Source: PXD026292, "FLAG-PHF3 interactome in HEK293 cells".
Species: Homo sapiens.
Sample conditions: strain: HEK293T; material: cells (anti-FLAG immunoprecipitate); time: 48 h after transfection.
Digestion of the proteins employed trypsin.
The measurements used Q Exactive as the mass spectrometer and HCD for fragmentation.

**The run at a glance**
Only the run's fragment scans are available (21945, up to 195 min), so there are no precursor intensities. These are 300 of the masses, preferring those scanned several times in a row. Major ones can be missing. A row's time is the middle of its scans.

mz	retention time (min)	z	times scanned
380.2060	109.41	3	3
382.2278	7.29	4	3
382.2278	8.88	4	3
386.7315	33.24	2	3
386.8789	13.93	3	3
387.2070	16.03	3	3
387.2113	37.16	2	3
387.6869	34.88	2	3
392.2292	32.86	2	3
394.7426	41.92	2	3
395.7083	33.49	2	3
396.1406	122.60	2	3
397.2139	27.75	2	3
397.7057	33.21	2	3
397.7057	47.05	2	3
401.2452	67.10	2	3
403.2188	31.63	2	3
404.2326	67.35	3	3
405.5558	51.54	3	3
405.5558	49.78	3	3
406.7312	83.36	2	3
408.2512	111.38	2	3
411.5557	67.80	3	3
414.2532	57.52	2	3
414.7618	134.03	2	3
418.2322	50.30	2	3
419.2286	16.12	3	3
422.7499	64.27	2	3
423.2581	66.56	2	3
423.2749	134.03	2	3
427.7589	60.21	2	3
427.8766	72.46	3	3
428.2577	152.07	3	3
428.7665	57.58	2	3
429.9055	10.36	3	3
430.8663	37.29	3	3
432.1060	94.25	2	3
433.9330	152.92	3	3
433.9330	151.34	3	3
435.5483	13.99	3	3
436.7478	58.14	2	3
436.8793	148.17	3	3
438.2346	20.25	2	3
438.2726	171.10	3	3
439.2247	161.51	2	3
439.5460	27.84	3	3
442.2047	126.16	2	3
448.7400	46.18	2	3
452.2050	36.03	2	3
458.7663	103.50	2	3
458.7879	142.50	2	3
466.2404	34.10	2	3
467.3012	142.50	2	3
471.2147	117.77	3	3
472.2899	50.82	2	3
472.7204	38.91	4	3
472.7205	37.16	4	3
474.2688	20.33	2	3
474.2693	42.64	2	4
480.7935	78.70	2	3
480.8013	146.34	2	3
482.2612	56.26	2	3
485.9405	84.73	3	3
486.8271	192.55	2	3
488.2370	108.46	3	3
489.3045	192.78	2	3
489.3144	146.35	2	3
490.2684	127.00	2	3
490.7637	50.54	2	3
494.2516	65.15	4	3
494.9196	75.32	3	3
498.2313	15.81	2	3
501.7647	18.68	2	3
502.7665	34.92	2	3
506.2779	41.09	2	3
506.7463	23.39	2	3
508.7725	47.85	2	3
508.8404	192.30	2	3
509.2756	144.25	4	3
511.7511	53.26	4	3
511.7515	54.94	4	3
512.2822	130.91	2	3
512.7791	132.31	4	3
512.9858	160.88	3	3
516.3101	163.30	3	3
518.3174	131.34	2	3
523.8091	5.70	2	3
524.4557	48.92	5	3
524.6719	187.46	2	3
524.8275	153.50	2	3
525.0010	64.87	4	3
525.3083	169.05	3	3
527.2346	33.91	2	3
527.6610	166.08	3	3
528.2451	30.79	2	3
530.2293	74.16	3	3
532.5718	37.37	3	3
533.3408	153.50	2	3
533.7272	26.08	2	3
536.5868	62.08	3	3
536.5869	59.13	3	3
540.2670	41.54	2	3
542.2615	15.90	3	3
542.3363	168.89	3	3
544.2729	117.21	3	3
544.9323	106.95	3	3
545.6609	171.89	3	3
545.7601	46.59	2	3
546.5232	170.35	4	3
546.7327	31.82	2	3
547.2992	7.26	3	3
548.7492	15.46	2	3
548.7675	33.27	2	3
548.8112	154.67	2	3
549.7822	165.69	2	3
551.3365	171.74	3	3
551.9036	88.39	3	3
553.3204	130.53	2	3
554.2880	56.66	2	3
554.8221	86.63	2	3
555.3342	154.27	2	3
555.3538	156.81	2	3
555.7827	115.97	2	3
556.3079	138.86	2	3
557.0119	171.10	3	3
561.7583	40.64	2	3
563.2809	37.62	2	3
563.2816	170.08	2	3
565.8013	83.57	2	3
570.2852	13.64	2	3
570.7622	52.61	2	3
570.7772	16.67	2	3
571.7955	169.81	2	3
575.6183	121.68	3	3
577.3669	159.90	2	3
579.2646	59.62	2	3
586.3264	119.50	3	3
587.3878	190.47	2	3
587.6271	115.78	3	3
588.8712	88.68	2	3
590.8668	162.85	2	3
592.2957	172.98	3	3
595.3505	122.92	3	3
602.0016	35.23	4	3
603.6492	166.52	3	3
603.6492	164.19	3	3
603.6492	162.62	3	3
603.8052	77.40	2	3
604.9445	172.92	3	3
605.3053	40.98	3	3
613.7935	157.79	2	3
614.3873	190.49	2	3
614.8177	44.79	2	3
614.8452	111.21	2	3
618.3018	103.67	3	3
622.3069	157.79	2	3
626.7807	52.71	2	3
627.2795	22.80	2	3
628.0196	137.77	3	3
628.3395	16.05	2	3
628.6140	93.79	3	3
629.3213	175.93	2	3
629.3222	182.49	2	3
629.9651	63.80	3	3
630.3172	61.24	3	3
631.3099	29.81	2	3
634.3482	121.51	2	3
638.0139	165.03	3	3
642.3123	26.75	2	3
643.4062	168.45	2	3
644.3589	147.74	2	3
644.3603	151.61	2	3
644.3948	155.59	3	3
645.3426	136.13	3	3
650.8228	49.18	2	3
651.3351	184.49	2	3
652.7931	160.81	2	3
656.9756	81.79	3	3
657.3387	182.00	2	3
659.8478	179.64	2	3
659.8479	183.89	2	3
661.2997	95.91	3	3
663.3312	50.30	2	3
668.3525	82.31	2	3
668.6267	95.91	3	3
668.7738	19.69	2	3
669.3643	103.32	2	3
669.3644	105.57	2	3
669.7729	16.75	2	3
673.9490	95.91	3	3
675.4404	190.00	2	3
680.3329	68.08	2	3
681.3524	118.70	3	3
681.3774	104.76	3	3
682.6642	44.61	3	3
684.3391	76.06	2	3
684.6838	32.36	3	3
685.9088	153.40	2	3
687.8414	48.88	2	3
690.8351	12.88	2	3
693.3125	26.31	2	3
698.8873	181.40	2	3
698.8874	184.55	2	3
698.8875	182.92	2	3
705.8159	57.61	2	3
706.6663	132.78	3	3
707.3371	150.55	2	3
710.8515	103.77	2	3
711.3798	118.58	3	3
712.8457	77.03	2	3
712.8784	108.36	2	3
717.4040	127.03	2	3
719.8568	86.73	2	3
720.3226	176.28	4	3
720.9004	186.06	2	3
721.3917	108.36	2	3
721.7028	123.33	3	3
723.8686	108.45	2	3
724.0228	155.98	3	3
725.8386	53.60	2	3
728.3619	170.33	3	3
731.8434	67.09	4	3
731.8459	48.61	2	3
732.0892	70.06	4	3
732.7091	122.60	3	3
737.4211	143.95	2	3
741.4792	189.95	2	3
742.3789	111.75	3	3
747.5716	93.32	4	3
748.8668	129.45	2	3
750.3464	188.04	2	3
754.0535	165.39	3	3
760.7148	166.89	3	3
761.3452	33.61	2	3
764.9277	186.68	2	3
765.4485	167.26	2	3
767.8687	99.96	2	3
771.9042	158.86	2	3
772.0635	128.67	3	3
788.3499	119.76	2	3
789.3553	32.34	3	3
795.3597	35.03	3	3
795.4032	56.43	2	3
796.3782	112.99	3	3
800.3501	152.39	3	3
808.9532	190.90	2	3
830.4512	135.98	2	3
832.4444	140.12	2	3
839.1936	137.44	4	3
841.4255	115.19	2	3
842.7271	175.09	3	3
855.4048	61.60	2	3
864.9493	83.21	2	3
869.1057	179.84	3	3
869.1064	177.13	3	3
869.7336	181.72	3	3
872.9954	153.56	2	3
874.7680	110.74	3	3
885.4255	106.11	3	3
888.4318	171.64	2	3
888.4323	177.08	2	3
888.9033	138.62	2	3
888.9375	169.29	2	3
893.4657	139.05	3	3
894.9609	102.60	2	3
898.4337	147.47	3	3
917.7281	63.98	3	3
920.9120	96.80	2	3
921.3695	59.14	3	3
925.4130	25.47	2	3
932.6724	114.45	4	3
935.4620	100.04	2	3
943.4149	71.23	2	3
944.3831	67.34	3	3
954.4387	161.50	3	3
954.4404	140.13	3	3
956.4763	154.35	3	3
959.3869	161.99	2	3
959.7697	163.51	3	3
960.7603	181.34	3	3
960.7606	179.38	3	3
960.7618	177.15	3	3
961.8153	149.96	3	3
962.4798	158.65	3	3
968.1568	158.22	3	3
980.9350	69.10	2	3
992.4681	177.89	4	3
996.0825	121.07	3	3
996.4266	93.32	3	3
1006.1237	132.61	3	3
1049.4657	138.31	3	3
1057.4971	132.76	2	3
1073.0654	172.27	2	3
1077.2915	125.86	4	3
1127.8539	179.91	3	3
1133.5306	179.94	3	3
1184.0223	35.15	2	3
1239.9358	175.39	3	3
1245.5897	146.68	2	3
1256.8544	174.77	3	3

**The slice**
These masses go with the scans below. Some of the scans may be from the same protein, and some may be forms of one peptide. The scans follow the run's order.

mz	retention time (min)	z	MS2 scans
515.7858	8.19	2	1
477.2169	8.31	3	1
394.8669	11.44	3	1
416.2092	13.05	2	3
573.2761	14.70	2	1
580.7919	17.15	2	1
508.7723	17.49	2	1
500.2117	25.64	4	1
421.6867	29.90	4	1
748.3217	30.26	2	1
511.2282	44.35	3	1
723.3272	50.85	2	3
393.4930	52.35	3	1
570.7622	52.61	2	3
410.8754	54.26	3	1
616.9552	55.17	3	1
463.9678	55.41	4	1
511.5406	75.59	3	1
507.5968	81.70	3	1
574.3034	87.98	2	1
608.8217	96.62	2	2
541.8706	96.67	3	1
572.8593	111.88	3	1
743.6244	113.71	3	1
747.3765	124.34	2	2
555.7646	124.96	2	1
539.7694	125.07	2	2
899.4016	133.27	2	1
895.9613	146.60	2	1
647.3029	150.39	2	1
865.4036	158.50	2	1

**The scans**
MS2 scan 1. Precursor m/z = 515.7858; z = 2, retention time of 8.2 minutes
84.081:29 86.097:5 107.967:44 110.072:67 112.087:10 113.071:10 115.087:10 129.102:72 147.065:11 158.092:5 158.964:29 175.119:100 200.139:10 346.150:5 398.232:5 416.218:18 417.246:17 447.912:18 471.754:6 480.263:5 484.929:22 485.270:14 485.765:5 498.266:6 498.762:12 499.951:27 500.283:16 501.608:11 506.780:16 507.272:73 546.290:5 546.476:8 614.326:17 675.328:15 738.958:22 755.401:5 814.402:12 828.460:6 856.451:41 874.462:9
Fragment ions:
84.081  K-NH3 immonium
86.097  L/I immonium
112.087  R-NH3 immonium
158.092  y1-NH3
175.119  y1
200.139  b2
416.218  y6++
417.246  y3
471.754  y7-NH3++
480.263  y7++
506.780  prec-H2O++
507.272  prec-NH3++
546.290  y4
614.326  b5
675.328  y5
814.402  y6-NH3
828.460  a7
856.451  b7
Possible sequences:
1. AKREELER | 70%
2. AKREEELR | 25%
Different peptides fit this precursor.

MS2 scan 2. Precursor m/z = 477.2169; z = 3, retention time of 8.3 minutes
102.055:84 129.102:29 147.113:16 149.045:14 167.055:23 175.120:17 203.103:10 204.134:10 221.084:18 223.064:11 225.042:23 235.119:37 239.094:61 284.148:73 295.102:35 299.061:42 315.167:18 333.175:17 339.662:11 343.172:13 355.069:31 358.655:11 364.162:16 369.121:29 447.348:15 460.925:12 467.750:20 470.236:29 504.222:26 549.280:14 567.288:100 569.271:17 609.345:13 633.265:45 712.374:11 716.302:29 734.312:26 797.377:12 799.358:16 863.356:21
Fragment ions:
102.055  E immonium
129.102  y1-H2O
147.113  y1
204.134  y2
235.119  internal PH
284.148  y5++
315.167  y3-H2O
333.175  y3
339.662  y6-H2O++
358.655  b6-H2O++
364.162  internal EPH
470.236  y4
504.222  b4
549.280  y5-H2O
567.288  y5
569.271  b5-CH4SO
633.265  b5
716.302  b6-H2O
734.312  b6
797.377  y7
799.358  b7-CH4SO
863.356  b7
Possible sequences:
1. M[Oxidation]REAETEPHEGK | 99%

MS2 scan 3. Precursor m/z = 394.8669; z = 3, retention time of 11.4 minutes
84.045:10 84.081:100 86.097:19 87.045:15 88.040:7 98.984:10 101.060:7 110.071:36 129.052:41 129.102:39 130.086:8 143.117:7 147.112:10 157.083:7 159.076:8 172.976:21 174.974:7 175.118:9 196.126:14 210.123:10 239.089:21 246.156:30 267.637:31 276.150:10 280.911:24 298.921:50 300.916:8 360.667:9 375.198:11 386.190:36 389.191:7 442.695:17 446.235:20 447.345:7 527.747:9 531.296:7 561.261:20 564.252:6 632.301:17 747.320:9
Fragment ions:
84.045  E-H2O immonium
84.081  K-NH3 immonium
86.097  L/I immonium
88.040  D immonium
110.071  H immonium
175.118  y1
210.123  b4-NH3++
246.156  y2
267.637  b5-NH3++
276.150  b5++
360.667  b7-NH3++
375.198  y3
389.191  prec-NH3+++
442.695  y8++
446.235  y4
527.747  y10++
561.261  y5
632.301  y6
747.320  y7
Possible sequences:
1. KGIHDADAEAR | 99%

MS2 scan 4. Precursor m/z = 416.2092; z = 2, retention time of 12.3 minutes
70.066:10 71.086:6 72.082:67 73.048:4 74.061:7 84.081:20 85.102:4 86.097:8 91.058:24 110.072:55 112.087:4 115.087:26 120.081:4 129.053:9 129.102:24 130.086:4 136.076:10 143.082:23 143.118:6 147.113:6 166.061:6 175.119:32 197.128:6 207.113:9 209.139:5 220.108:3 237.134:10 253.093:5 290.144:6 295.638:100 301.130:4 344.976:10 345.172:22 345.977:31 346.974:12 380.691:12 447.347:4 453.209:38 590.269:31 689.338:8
Fragment ions:
72.082  V immonium
110.072  H immonium
112.087  R-NH3 immonium
115.087  a2
136.076  Y immonium
143.082  b2
175.119  y1
209.139  internal VH-CO
237.134  internal VH
290.144  y2
295.638  y4++
301.130  internal HY
345.172  y5++
380.691  y6++
453.209  y3
590.269  y4
689.338  y5
Possible sequences:
1. AAVHYDR | 99%

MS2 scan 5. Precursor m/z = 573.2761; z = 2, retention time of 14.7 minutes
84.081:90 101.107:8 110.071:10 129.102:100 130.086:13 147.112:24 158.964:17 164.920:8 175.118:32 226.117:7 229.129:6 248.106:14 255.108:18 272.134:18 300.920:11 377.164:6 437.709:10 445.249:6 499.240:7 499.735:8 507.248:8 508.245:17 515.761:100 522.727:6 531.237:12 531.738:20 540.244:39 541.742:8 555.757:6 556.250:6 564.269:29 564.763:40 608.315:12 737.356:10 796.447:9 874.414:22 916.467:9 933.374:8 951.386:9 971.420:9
Fragment ions:
110.071  H immonium
175.118  y1
229.129  y2-NH3
255.108  b2-NH3
272.134  b2
377.164  b7++
437.709  y8++
507.248  y9-NH3++
515.761  y9++
564.269  prec-H2O++
564.763  prec-NH3++
608.315  y6
737.356  y7
874.414  y8
Possible sequences:
1. DRHEASGFAR | 99%

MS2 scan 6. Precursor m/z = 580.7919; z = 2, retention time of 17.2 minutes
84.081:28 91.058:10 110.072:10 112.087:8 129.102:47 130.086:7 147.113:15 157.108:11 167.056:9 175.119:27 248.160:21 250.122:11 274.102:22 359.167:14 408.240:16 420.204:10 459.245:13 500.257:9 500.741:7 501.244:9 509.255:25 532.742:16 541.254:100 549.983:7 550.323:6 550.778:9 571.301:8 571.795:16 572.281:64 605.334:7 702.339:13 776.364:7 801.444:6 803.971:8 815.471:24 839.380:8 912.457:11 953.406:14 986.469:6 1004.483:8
Fragment ions:
110.072  H immonium
112.087  R-NH3 immonium
157.108  y1-H2O
175.119  y1
420.204  b7++
459.245  y3
572.281  prec-NH3++
702.339  b6
776.364  y6
986.469  b8
1004.483  y8
Possible sequences:
1. RVETSEHFR | 99%

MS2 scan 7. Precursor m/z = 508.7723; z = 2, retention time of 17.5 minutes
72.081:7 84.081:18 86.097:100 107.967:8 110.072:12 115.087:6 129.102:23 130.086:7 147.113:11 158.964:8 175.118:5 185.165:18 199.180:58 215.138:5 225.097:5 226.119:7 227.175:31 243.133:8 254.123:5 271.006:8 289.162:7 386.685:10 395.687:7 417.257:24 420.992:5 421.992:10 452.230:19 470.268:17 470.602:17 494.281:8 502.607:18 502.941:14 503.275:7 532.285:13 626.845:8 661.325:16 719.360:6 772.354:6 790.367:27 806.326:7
Fragment ions:
84.081  K-NH3 immonium
86.097  L/I immonium
129.102  y1-H2O
130.086  y1-NH3
147.113  y1
199.180  a2
215.138  internal LE-CO
227.175  b2
243.133  internal LE
386.685  y6-H2O++
395.687  y6++
417.257  y3
452.230  y7++
532.285  y4
661.325  y5
772.354  y6-H2O
790.367  y6
Possible sequences:
1. ILEEN[Deamidated]NRK | 98%

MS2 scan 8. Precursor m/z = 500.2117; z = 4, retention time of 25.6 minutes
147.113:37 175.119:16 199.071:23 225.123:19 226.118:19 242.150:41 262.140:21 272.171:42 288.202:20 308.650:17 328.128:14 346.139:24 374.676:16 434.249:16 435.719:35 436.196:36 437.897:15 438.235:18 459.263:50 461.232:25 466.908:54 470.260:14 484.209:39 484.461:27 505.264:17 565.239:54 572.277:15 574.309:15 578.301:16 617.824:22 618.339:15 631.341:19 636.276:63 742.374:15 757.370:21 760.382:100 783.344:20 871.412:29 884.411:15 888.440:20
Fragment ions:
147.113  y1
262.140  y2
308.650  y5-NH3++
374.676  y6++
484.209  prec-CH4SO++++
484.461  prec-CH4SO++++ isotope
505.264  y4
Possible sequences:
1. MADFHKEEM[Oxidation]DDQDKDK | 75%
2. M[Oxidation]ADFHKEEMDDQDKDK | 15%
The doubt is over which residue is modified.

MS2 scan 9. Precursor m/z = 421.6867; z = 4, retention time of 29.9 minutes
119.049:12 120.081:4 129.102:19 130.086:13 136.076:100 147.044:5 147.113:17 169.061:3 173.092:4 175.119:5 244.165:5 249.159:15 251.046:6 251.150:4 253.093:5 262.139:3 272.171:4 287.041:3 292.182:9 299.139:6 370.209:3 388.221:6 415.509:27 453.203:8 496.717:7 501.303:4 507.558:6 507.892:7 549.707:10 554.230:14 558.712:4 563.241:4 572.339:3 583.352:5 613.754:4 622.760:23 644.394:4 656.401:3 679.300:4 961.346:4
Fragment ions:
129.102  y1-H2O
130.086  y1-NH3
136.076  Y immonium
147.113  y1
251.150  internal LH
253.093  internal HD
262.139  y2
299.139  a2
415.509  y11+++
453.203  y12+++
496.717  y9++
507.558  y13+++
507.892  y13+++ isotope
554.230  y10++
613.754  y11-H2O++
622.760  y11++
679.300  y12++
Possible sequences:
1. YYLHDDREGEGSDK | 99%

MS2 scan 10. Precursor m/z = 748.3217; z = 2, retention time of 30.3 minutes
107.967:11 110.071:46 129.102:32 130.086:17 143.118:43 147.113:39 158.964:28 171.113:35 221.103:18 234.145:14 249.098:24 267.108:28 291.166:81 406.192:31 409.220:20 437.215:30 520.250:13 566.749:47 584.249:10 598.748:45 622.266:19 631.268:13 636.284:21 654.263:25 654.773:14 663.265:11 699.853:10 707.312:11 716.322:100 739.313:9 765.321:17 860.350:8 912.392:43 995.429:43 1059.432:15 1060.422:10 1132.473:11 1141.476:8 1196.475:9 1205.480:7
Fragment ions:
110.071  H immonium
129.102  y1-H2O
130.086  y1-NH3
143.118  a2
147.113  y1
171.113  b2
234.145  y2
249.098  internal EH-H2O
267.108  internal EH
291.166  y3
406.192  y4
409.220  a4
437.215  b4
520.250  b5-CH4SO
566.749  y10-CH4SO++
584.249  b5
598.748  y10++
631.268  y11-CH4SO++
636.284  y6
654.263  y11-H2O++
663.265  y11++
716.322  prec-CH4SO++
739.313  prec-H2O++
765.321  y7
860.350  b7
912.392  y8
995.429  y9-CH4SO
1059.432  y9
1141.476  b10-CH4SO
1196.475  y10
1205.480  b10
Possible sequences:
1. AVEHM[Oxidation]FETEDGSK | 99%

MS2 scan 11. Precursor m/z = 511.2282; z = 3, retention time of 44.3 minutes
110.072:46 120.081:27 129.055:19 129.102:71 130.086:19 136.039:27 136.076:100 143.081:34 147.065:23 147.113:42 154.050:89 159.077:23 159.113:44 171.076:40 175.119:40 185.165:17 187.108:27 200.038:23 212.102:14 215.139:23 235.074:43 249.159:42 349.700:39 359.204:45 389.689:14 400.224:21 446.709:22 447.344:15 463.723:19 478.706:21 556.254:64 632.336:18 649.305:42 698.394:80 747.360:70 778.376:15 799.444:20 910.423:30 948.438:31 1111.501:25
Fragment ions:
136.076  Y immonium
171.076  b2-CH4SO
175.119  y1
235.074  b2
349.700  y6++
359.204  y3
400.224  y7++
556.254  y9++
649.305  y11++
698.394  y6
799.444  y7
948.438  y8
1111.501  y9
Possible sequences:
1. SM[Oxidation]SVYC[Methylthio]TPNKPSR | 99%

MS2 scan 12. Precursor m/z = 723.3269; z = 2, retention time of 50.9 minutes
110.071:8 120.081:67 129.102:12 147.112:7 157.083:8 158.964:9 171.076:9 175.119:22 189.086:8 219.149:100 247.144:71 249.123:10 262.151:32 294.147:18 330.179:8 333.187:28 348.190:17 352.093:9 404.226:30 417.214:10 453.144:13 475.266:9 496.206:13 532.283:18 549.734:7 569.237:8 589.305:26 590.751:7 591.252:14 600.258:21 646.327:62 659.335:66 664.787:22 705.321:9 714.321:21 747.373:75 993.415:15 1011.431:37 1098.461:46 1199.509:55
Fragment ions:
120.081  F immonium
175.119  y1
219.149  a2
247.144  b2
262.151  y2
591.252  y10-H2O++
600.258  y10++
664.787  y11-H2O++
714.321  prec-H2O++
1199.509  y10
Possible sequences:
1. VFPYM[Dioxidation]EGDRGSR | 40%

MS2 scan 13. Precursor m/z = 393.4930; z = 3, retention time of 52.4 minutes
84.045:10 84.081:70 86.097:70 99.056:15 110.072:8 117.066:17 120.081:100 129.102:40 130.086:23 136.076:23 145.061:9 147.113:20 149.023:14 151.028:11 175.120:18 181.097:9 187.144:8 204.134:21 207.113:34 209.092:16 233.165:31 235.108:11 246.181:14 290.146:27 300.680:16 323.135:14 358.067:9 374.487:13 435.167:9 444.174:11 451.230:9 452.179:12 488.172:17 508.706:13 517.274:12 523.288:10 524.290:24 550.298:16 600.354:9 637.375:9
Fragment ions:
84.081  K-NH3 immonium
86.097  L/I immonium
117.066  a2
120.081  F immonium
129.102  y1-H2O
130.086  y1-NH3
145.061  b2
147.113  y1
204.134  y2
374.487  y11+++
435.167  y9-H2O++
444.174  y9++
508.706  y10-H2O++
Possible sequences:
1. GSFSDTGLGDGK plus a calcium ion in place of two protons (+37.947 Da), site not determined | 40%

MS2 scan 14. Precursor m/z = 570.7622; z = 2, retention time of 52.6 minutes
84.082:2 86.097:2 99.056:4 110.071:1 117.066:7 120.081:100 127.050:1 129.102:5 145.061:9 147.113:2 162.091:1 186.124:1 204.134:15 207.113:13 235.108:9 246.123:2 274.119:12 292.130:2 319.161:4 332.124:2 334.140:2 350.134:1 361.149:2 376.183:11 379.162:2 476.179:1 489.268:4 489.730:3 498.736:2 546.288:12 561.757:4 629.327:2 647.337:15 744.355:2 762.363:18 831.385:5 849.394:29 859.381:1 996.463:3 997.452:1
Fragment ions:
84.082  K-NH3 immonium
86.097  L/I immonium
117.066  a2
120.081  F immonium
127.050  b2-H2O
129.102  y1-H2O
145.061  b2
147.113  y1
186.124  y2-H2O
204.134  y2
207.113  internal SF-CO
235.108  internal SF
274.119  b3-H2O
292.130  b3
319.161  y3
332.124  internal FSD-H2O
350.134  internal FSD
361.149  b4-H2O
376.183  y4
379.162  b4
476.179  b5-H2O
489.268  y5
489.730  y10-H2O++
498.736  y10++
546.288  y6
561.757  prec-H2O++
629.327  y7-H2O
647.337  y7
744.355  y8-H2O
762.363  y8
831.385  y9-H2O
849.394  y9
996.463  y10
Possible sequences:
1. GSFSDTGLGDGK | 99%

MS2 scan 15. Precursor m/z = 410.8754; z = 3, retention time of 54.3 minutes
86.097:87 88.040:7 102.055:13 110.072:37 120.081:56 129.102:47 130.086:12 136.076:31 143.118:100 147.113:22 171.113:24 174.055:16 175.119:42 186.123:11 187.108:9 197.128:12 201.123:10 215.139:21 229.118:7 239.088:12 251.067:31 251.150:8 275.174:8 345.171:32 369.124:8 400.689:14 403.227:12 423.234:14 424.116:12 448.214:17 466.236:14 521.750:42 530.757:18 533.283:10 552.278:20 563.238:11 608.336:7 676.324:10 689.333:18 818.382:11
Fragment ions:
86.097  L/I immonium
102.055  E immonium
110.072  H immonium
120.081  F immonium
143.118  a2
171.113  b2
175.119  y1
201.123  internal VE-CO
229.118  internal VE
345.171  y5++
400.689  y6-H2O++
423.234  y3
466.236  y7++
521.750  y8-H2O++
530.757  y8++
552.278  y4
689.333  y5
818.382  y6
Possible sequences:
1. AVELEHETFR | 99%

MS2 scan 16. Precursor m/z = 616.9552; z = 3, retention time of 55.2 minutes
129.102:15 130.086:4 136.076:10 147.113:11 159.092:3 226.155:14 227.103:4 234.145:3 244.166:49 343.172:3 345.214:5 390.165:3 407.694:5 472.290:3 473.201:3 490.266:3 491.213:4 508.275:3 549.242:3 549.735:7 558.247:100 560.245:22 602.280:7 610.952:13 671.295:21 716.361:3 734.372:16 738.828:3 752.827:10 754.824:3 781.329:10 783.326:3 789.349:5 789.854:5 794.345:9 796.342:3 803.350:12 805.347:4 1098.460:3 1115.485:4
Fragment ions:
129.102  y1-H2O
130.086  y1-NH3
136.076  Y immonium
147.113  y1
159.092  W immonium
226.155  y2-H2O
227.103  internal PE
244.166  y2
343.172  b5++
345.214  y3
390.165  internal PEY
407.694  b6++
490.266  y4-H2O
491.213  internal PEYT
508.275  y4
549.242  b8-H2O++
549.735  b8-NH3++
558.247  b8++
610.952  prec-H2O+++
671.295  b10++
716.361  y6-H2O
734.372  y6
752.827  b11++
789.854  y12++
794.345  b12-H2O++
803.350  b12++
1098.460  b8-NH3
1115.485  b8
Possible sequences:
1. RNREEEWDPEYTPK | 99%

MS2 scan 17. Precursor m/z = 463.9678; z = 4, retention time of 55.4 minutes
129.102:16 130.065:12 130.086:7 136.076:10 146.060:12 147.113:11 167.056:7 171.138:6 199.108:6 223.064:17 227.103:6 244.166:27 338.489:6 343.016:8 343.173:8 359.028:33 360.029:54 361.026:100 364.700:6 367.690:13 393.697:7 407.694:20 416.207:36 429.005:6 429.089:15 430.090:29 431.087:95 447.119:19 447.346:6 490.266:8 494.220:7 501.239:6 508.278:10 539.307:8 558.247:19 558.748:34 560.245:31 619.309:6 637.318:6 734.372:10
Against scan 16, this peptide measures about 4.00 Da heavier. The peaks in common include scan 16's b5++, b6++, y1, y2, y4 and y6. Moved by the same mass, divided by the ion's charge: that scan's b8++ to 560.245.
Fragment ions:
129.102  y1-H2O
130.086  y1-NH3
136.076  Y immonium
147.113  y1
244.166  y2
343.173  b5++
367.690  y6++
407.694  b6++
490.266  y4-H2O
494.220  b7-NH3++
508.278  y4
560.245  b8++
619.309  y5-H2O
637.318  y5
734.372  y6
Possible sequences:
1. RNREEEW[Trp->Kynurenin]DPEYTPK | 90%

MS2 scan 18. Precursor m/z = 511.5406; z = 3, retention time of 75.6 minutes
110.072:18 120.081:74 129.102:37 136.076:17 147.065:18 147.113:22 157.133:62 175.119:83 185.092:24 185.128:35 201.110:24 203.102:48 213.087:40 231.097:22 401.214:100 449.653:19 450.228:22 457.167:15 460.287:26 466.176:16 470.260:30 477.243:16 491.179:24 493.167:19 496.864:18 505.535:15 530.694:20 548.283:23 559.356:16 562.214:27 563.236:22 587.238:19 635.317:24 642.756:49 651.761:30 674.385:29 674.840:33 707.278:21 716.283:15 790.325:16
Fragment ions:
120.081  F immonium
175.119  y1
201.110  y3++
203.102  a2
213.087  b2-H2O
231.097  b2
401.214  y3
457.167  y7-H2O++
466.176  y7++
505.535  prec-H2O+++
530.694  y8++
548.283  y4
587.238  y9++
635.317  y5
642.756  y10-H2O++
651.761  y10++
707.278  y11-H2O++
716.283  y11++
Possible sequences:
1. TEELEEESFPER with a calcium ion in place of two protons (+37.947 Da) (unlocalised) | 90%

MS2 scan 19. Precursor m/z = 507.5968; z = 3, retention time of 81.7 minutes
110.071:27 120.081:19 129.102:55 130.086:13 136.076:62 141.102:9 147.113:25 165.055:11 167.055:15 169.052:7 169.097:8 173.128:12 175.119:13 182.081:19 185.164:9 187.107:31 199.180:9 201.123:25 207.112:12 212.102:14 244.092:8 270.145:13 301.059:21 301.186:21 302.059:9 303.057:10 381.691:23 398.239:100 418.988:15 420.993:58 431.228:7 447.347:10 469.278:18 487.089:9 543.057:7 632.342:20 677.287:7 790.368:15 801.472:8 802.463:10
Fragment ions:
129.102  y1-H2O
130.086  y1-NH3
136.076  Y immonium
147.113  y1
187.107  y2-NH3
301.186  y3
398.239  y4
431.228  internal VYAP
469.278  y5
632.342  y6
677.287  b6
790.368  b7
Possible sequences:
1. SGKW[Dioxidation]EGLVYAPPGK | 80%

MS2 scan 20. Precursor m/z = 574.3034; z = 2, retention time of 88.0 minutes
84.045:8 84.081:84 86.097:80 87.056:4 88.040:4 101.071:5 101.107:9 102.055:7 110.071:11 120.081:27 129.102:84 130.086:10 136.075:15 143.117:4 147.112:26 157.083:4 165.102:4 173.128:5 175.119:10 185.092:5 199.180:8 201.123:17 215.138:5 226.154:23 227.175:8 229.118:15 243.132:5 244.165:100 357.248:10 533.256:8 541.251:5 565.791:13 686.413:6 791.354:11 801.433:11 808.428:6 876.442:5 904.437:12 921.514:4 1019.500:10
Fragment ions:
84.045  E-H2O immonium
84.081  K-NH3 immonium
86.097  L/I immonium
88.040  D immonium
101.107  a1
102.055  E immonium
129.102  y1-H2O
130.086  y1-NH3
147.112  y1
173.128  internal LS-CO
201.123  internal LS
215.138  internal EL-CO
226.154  y2-H2O
229.118  internal DL
243.132  internal EL
244.165  y2
357.248  y3
565.791  prec-NH3++
686.413  y6
791.354  b6
801.433  y7
876.442  a7
904.437  b7
1019.500  y8
Possible sequences:
1. KW[Dioxidation]DLSELPK | 90%

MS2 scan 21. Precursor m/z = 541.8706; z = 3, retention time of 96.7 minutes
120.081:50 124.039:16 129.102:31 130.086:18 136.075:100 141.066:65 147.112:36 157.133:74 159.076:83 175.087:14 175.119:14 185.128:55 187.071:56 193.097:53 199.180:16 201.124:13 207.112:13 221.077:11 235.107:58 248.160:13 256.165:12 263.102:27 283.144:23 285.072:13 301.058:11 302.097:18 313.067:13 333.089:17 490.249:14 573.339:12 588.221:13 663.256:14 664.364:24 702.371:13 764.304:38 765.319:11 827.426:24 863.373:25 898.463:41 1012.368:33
Fragment ions:
120.081  F immonium
129.102  y1-H2O
130.086  y1-NH3
136.075  Y immonium
147.112  y1
159.076  a2
187.071  b2
201.124  internal VT
235.107  internal DF-CO
248.160  y2
263.102  internal DF
285.072  internal YC[Methylthio]-CO
302.097  b3
313.067  internal YC[Methylthio]
588.221  y9++
663.256  y5
764.304  y6
863.373  y7
1012.368  y8
Possible sequences:
1. GEDFYC[Methylthio]VTC[Methylthio]HETK | 99%
Probably co-isolated: ALAYFEQLK, charge 2, m/z 541.80; its peaks: b2 185.128, b3 256.165, y5 664.364, y6 827.426, y7 898.463

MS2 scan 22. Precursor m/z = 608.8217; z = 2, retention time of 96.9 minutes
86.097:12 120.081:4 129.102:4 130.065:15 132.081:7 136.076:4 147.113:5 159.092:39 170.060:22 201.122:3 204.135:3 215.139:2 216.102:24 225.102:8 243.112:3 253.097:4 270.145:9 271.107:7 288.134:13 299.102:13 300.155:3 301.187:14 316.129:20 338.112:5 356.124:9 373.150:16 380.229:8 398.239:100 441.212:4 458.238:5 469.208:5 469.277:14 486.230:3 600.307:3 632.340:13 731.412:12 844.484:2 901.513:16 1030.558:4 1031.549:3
Fragment ions:
86.097  L/I immonium
129.102  y1-H2O
136.076  Y immonium
147.113  y1
159.092  W immonium
204.135  y2
288.134  a2
300.155  internal EGL
301.187  y3
316.129  b2
373.150  b3
380.229  y4-H2O
398.239  y4
458.238  a4
469.277  y5
486.230  b4
600.307  prec-NH3++
632.340  y6
731.412  y7
844.484  y8
901.513  y9
1030.558  y10
Possible sequences:
1. WEGLVYAPPGK | 99%

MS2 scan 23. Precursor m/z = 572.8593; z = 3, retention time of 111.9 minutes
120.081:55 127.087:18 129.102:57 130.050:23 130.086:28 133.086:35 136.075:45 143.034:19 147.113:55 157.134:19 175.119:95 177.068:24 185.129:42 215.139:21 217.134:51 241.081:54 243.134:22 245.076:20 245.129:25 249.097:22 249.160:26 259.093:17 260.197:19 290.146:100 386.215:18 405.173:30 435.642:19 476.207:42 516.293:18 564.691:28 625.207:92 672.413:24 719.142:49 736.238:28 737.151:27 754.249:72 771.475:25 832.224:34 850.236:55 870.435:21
Fragment ions:
175.119  y1
215.139  internal LE-CO
243.134  internal LE
290.146  y2
405.173  y3
476.207  y4
625.207  y5
719.142  b6-H2O
736.238  y6-H2O
737.151  b6
754.249  y6
832.224  b7-H2O
850.236  b7
Possible sequences:
1. EC[Methylthio]C[Methylthio]HGDLLEC[Methylthio]ADDR | 99%

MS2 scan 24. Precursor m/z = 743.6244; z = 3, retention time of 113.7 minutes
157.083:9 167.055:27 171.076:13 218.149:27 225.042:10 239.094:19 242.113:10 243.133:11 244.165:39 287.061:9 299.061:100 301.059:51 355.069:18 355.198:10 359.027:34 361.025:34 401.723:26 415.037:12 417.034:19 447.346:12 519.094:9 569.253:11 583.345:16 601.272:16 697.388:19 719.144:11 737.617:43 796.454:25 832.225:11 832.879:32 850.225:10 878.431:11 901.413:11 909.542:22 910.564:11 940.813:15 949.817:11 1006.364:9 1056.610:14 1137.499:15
Fragment ions:
218.149  y2
401.723  y7++
569.253  y10++
601.272  y16+++
719.144  b6-H2O
737.617  prec-H2O+++
832.225  b7-H2O
832.879  y15++
850.225  b7
901.413  y16++
940.813  b16-H2O++
949.817  b16++
1006.364  b17++
1137.499  y10
Possible sequences:
1. EC[Methylthio]C[Methylthio]HGDLLEC[Methylthio]ADDR[Methyl]ADLAK | 20%
2. EC[Methylthio]C[Methylthio]HGDLLEC[Methylthio]ADD[Methyl]RADLAK | 10%
3. EC[Methylthio]C[Methylthio]HGDLLEC[Methylthio]ADDRAD[Methyl]LAK | 10%
The doubt is over which residue is modified.

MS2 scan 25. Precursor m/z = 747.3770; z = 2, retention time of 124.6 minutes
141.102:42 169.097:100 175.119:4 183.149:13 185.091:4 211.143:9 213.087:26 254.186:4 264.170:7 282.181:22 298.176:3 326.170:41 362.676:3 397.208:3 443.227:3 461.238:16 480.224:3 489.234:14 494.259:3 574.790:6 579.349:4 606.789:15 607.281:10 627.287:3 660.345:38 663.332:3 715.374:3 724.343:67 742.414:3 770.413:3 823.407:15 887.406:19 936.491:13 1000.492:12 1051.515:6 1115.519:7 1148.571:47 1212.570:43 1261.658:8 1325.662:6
Fragment ions:
141.102  a2
169.097  b2
175.119  y1
183.149  internal PL-CO
185.091  internal PD-CO
211.143  internal PL
213.087  internal PD
254.186  a3
264.170  b3-H2O
282.181  b3
326.170  internal LPD
362.676  y6++
480.224  y4
489.234  internal PDLY
494.259  b5
574.790  y10-CH4SO++
606.789  y10++
627.287  y5
660.345  y6-CH4SO
663.332  y11++
715.374  prec-CH4SO++
724.343  y6
742.414  a7
770.413  b7
823.407  y7-CH4SO
887.406  y7
936.491  y8-CH4SO
1000.492  y8
1051.515  y9-CH4SO
1115.519  y9
1148.571  y10-CH4SO
1212.570  y10
1261.658  y11-CH4SO
1325.662  y11
Possible sequences:
1. APLPDLYPFGTM[Oxidation]R | 99%

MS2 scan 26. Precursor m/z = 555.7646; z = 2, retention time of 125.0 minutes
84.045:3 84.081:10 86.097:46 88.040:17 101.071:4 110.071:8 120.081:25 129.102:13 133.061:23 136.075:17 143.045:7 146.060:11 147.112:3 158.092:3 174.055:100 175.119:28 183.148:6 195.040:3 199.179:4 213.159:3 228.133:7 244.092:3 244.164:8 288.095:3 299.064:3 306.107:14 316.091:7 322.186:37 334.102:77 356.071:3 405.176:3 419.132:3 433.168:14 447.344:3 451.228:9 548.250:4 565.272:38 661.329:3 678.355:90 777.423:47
Fragment ions:
84.045  E-H2O immonium
86.097  L/I immonium
88.040  a1
120.081  F immonium
158.092  y1-NH3
175.119  y1
213.159  internal VL
228.133  internal LN
244.092  internal NE
306.107  a2
316.091  b2-H2O
322.186  y2
334.102  b2
405.176  a3
433.168  b3
451.228  y3
548.250  y4-NH3
565.272  y4
661.329  y5-NH3
678.355  y5
777.423  y6
Possible sequences:
1. DW[Dioxidation]VLNEFR | 90%

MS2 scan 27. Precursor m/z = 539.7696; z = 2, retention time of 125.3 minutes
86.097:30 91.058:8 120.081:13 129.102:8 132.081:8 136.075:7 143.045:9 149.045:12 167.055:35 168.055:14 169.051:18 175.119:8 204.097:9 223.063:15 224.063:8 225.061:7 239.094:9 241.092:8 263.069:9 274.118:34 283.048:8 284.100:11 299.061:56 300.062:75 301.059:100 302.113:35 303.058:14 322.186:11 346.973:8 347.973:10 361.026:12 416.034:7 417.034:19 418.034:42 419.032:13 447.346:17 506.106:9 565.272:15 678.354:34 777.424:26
Compared with scan 26, this peptide measures about 31.99 Da lighter. Recurring here: scan 26's y1, y2, y4, y5 and y6. Moved by the same mass: scan 26's b2 to 302.113.
Fragment ions:
86.097  L/I immonium
120.081  F immonium
175.119  y1
274.118  a2
284.100  b2-H2O
302.113  b2
322.186  y2
565.272  y4
678.354  y5
777.424  y6
Possible sequences:
1. DWVLNEFR | 99%

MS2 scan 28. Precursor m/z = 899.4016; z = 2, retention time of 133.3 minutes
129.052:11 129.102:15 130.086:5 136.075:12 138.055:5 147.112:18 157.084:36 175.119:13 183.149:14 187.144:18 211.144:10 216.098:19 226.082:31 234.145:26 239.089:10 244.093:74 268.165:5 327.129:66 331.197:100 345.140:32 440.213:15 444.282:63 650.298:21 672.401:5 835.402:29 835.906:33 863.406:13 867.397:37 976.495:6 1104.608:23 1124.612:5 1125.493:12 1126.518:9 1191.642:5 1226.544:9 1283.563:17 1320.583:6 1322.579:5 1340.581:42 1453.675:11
Fragment ions:
129.102  y1-H2O
130.086  y1-NH3
147.112  y1
183.149  internal IP-CO
211.144  internal IP
216.098  a2
226.082  b2-H2O
234.145  y2
244.093  b2
327.129  b3-H2O
331.197  y3
345.140  b3
440.213  b4-H2O
444.282  y4
650.298  y6
863.406  y8
976.495  y9
1125.493  y10
1226.544  y11
1283.563  y12
1322.579  y13-H2O
1340.581  y13
1453.675  y14
Possible sequences:
1. NETLGGTC[Methylthio]LNVGC[Methylthio]IPSK | 99%

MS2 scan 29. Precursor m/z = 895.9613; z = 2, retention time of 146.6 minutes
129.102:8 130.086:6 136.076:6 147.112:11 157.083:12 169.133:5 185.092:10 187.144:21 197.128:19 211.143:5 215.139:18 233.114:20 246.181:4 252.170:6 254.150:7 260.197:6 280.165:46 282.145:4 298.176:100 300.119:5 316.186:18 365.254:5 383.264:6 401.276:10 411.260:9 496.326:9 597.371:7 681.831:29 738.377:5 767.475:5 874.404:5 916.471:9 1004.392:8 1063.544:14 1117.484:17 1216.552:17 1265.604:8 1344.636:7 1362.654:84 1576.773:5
Fragment ions:
129.102  y1-H2O
130.086  y1-NH3
147.112  y1
185.092  internal PS
187.144  a2
197.128  b2-H2O
211.143  internal LP
215.139  b2
246.181  y2
298.176  b3-H2O
300.119  internal PSD
316.186  b3
411.260  b4-H2O
496.326  y4
597.371  y5
681.831  y12++
738.377  y13++
767.475  y7
916.471  y8
1063.544  y9
1265.604  y11
1344.636  y12-H2O
1362.654  y12
1576.773  y14
Possible sequences:
1. LTTLPSDFC[Methylthio]GLTHLVK | 99%

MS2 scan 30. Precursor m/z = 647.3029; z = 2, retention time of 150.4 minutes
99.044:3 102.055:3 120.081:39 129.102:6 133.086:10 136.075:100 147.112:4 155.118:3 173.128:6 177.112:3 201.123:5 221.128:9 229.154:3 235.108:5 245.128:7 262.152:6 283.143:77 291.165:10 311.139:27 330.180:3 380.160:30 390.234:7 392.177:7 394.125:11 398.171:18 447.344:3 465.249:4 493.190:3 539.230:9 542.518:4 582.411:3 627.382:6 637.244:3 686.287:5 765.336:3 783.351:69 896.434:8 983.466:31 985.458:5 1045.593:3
Fragment ions:
120.081  F immonium
129.102  y1-H2O
136.075  Y immonium
147.112  y1
173.128  internal SL-CO
201.123  internal SL
235.108  internal FS
245.128  internal PF
283.143  a2
291.165  y3
311.139  b2
380.160  b3-H2O
390.234  y4
392.177  y7++
394.125  internal PFC[Methylthio]
398.171  b3
493.190  internal PFC[Methylthio]V
539.230  y5
637.244  internal PFC[Methylthio]VGS
765.336  y7-H2O
783.351  y7
896.434  y8
983.466  y9
Possible sequences:
1. YFSLPFC[Methylthio]VGSK | 99%

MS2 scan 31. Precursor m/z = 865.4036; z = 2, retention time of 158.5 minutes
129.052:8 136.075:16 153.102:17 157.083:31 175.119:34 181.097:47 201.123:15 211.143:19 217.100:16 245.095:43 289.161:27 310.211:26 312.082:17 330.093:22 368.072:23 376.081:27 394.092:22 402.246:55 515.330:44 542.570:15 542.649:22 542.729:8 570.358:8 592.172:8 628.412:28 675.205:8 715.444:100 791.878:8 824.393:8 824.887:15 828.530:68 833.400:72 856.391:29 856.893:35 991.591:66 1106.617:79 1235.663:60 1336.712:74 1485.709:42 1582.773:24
Fragment ions:
136.075  Y immonium
175.119  y1
181.097  b2-CH4SO
201.123  internal LS
217.100  a2
245.095  b2
289.161  y2
330.093  b3-CH4SO
376.081  b3-H2O
394.092  b3
402.246  y3
515.330  y4
592.172  internal PC[Methylthio]TED
628.412  y5
675.205  b6-CH4SO
715.444  y6
791.878  y13++
828.530  y7
833.400  prec-CH4SO++
856.391  prec-H2O++
856.893  prec-NH3++
991.591  y8
1106.617  y9
1235.663  y10
1336.712  y11
1485.709  y12
1582.773  y13
Possible sequences:
1. M[Oxidation]PC[Methylthio]TEDYLSLILNR | 99%

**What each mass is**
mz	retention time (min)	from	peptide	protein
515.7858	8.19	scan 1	AKREELER (uncertain)	ARGLU1, if the peptide is right
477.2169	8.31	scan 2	M[Oxidation]REAETEPHEGK	BUD31
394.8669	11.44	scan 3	KGIHDADAEAR	CLASP2
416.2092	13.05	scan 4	AAVHYDR	ALYREF
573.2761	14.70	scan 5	DRHEASGFAR	RBM17
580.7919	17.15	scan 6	RVETSEHFR	TMPO
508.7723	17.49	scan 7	ILEEN[Deamidated]NRK	ARGLU1
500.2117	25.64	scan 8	MADFHKEEM[Oxidation]DDQDKDK (site uncertain)	THRAP3
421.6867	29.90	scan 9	YYLHDDREGEGSDK	THRAP3
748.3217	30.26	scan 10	AVEHM[Oxidation]FETEDGSK	SPIN1
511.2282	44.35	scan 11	SM[Oxidation]SVYC[Methylthio]TPNKPSR	ATP2A2
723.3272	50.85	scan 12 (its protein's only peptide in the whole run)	VFPYM[Dioxidation]EGDRGSR (only a guess)	NSD2, if the peptide is right (rests on one peptide)
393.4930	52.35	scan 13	GSFSDTGLGDGK with a calcium ion in place of two protons (+37.947 Da) (unlocalised) (only a guess)	THRAP3, if the peptide is right
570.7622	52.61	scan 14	GSFSDTGLGDGK	THRAP3
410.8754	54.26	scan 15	AVELEHETFR	RECQL5
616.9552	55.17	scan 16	RNREEEWDPEYTPK	THRAP3
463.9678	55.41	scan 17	RNREEEW[Trp->Kynurenin]DPEYTPK	THRAP3
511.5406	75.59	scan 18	TEELEEESFPER with a calcium ion in place of two protons (+37.947 Da) (unlocalised)	THRAP3
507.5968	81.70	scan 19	SGKW[Dioxidation]EGLVYAPPGK (uncertain)	THRAP3, if the peptide is right
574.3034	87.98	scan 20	KW[Dioxidation]DLSELPK	DDX17
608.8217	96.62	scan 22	WEGLVYAPPGK	THRAP3
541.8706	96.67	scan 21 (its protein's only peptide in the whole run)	GEDFYC[Methylthio]VTC[Methylthio]HETK	FHL1 (or a close relative) (rests on one peptide)
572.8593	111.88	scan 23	EC[Methylthio]C[Methylthio]HGDLLEC[Methylthio]ADDR	ALB of Bos taurus, a contaminant
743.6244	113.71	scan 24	EC[Methylthio]C[Methylthio]HGDLLEC[Methylthio]ADDR[Methyl]ADLAK (only a guess)	ALB of Bos taurus, a contaminant, if the peptide is right
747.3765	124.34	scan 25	APLPDLYPFGTM[Oxidation]R	DDX17
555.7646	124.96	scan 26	DW[Dioxidation]VLNEFR	DDX17
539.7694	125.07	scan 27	DWVLNEFR	DDX17
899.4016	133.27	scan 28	NETLGGTC[Methylthio]LNVGC[Methylthio]IPSK	DLD
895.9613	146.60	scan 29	LTTLPSDFC[Methylthio]GLTHLVK	LRRC59
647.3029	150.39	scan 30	YFSLPFC[Methylthio]VGSK	TM9SF3
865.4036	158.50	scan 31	M[Oxidation]PC[Methylthio]TEDYLSLILNR	ALB of Bos taurus, a contaminant

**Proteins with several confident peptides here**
- Scans 8, 9, 14, 16, 17, 18 and 22: 6 peptides of Thyroid hormone receptor-associated protein 3 (THRAP3, Q9Y2W1). These scans cover residues 376-387, 422-437, 471-481, 487-498, 863-876 and 880-893 of its 955 residues. Scans 13 and 19 may belong here too.
- Scans 20, 25, 26 and 27: 3 peptides of Probable ATP-dependent RNA helicase DDX17 (DDX17, Q92841). These scans cover residues 69-81, 121-129 and 458-465 of its 729 residues.
- Scans 23 and 31: 2 peptides of Albumin (ALB, P02769, Bos taurus), a common contaminant. These scans cover residues 267-280 and 469-482 of its 607 residues. Scan 24 may belong here too.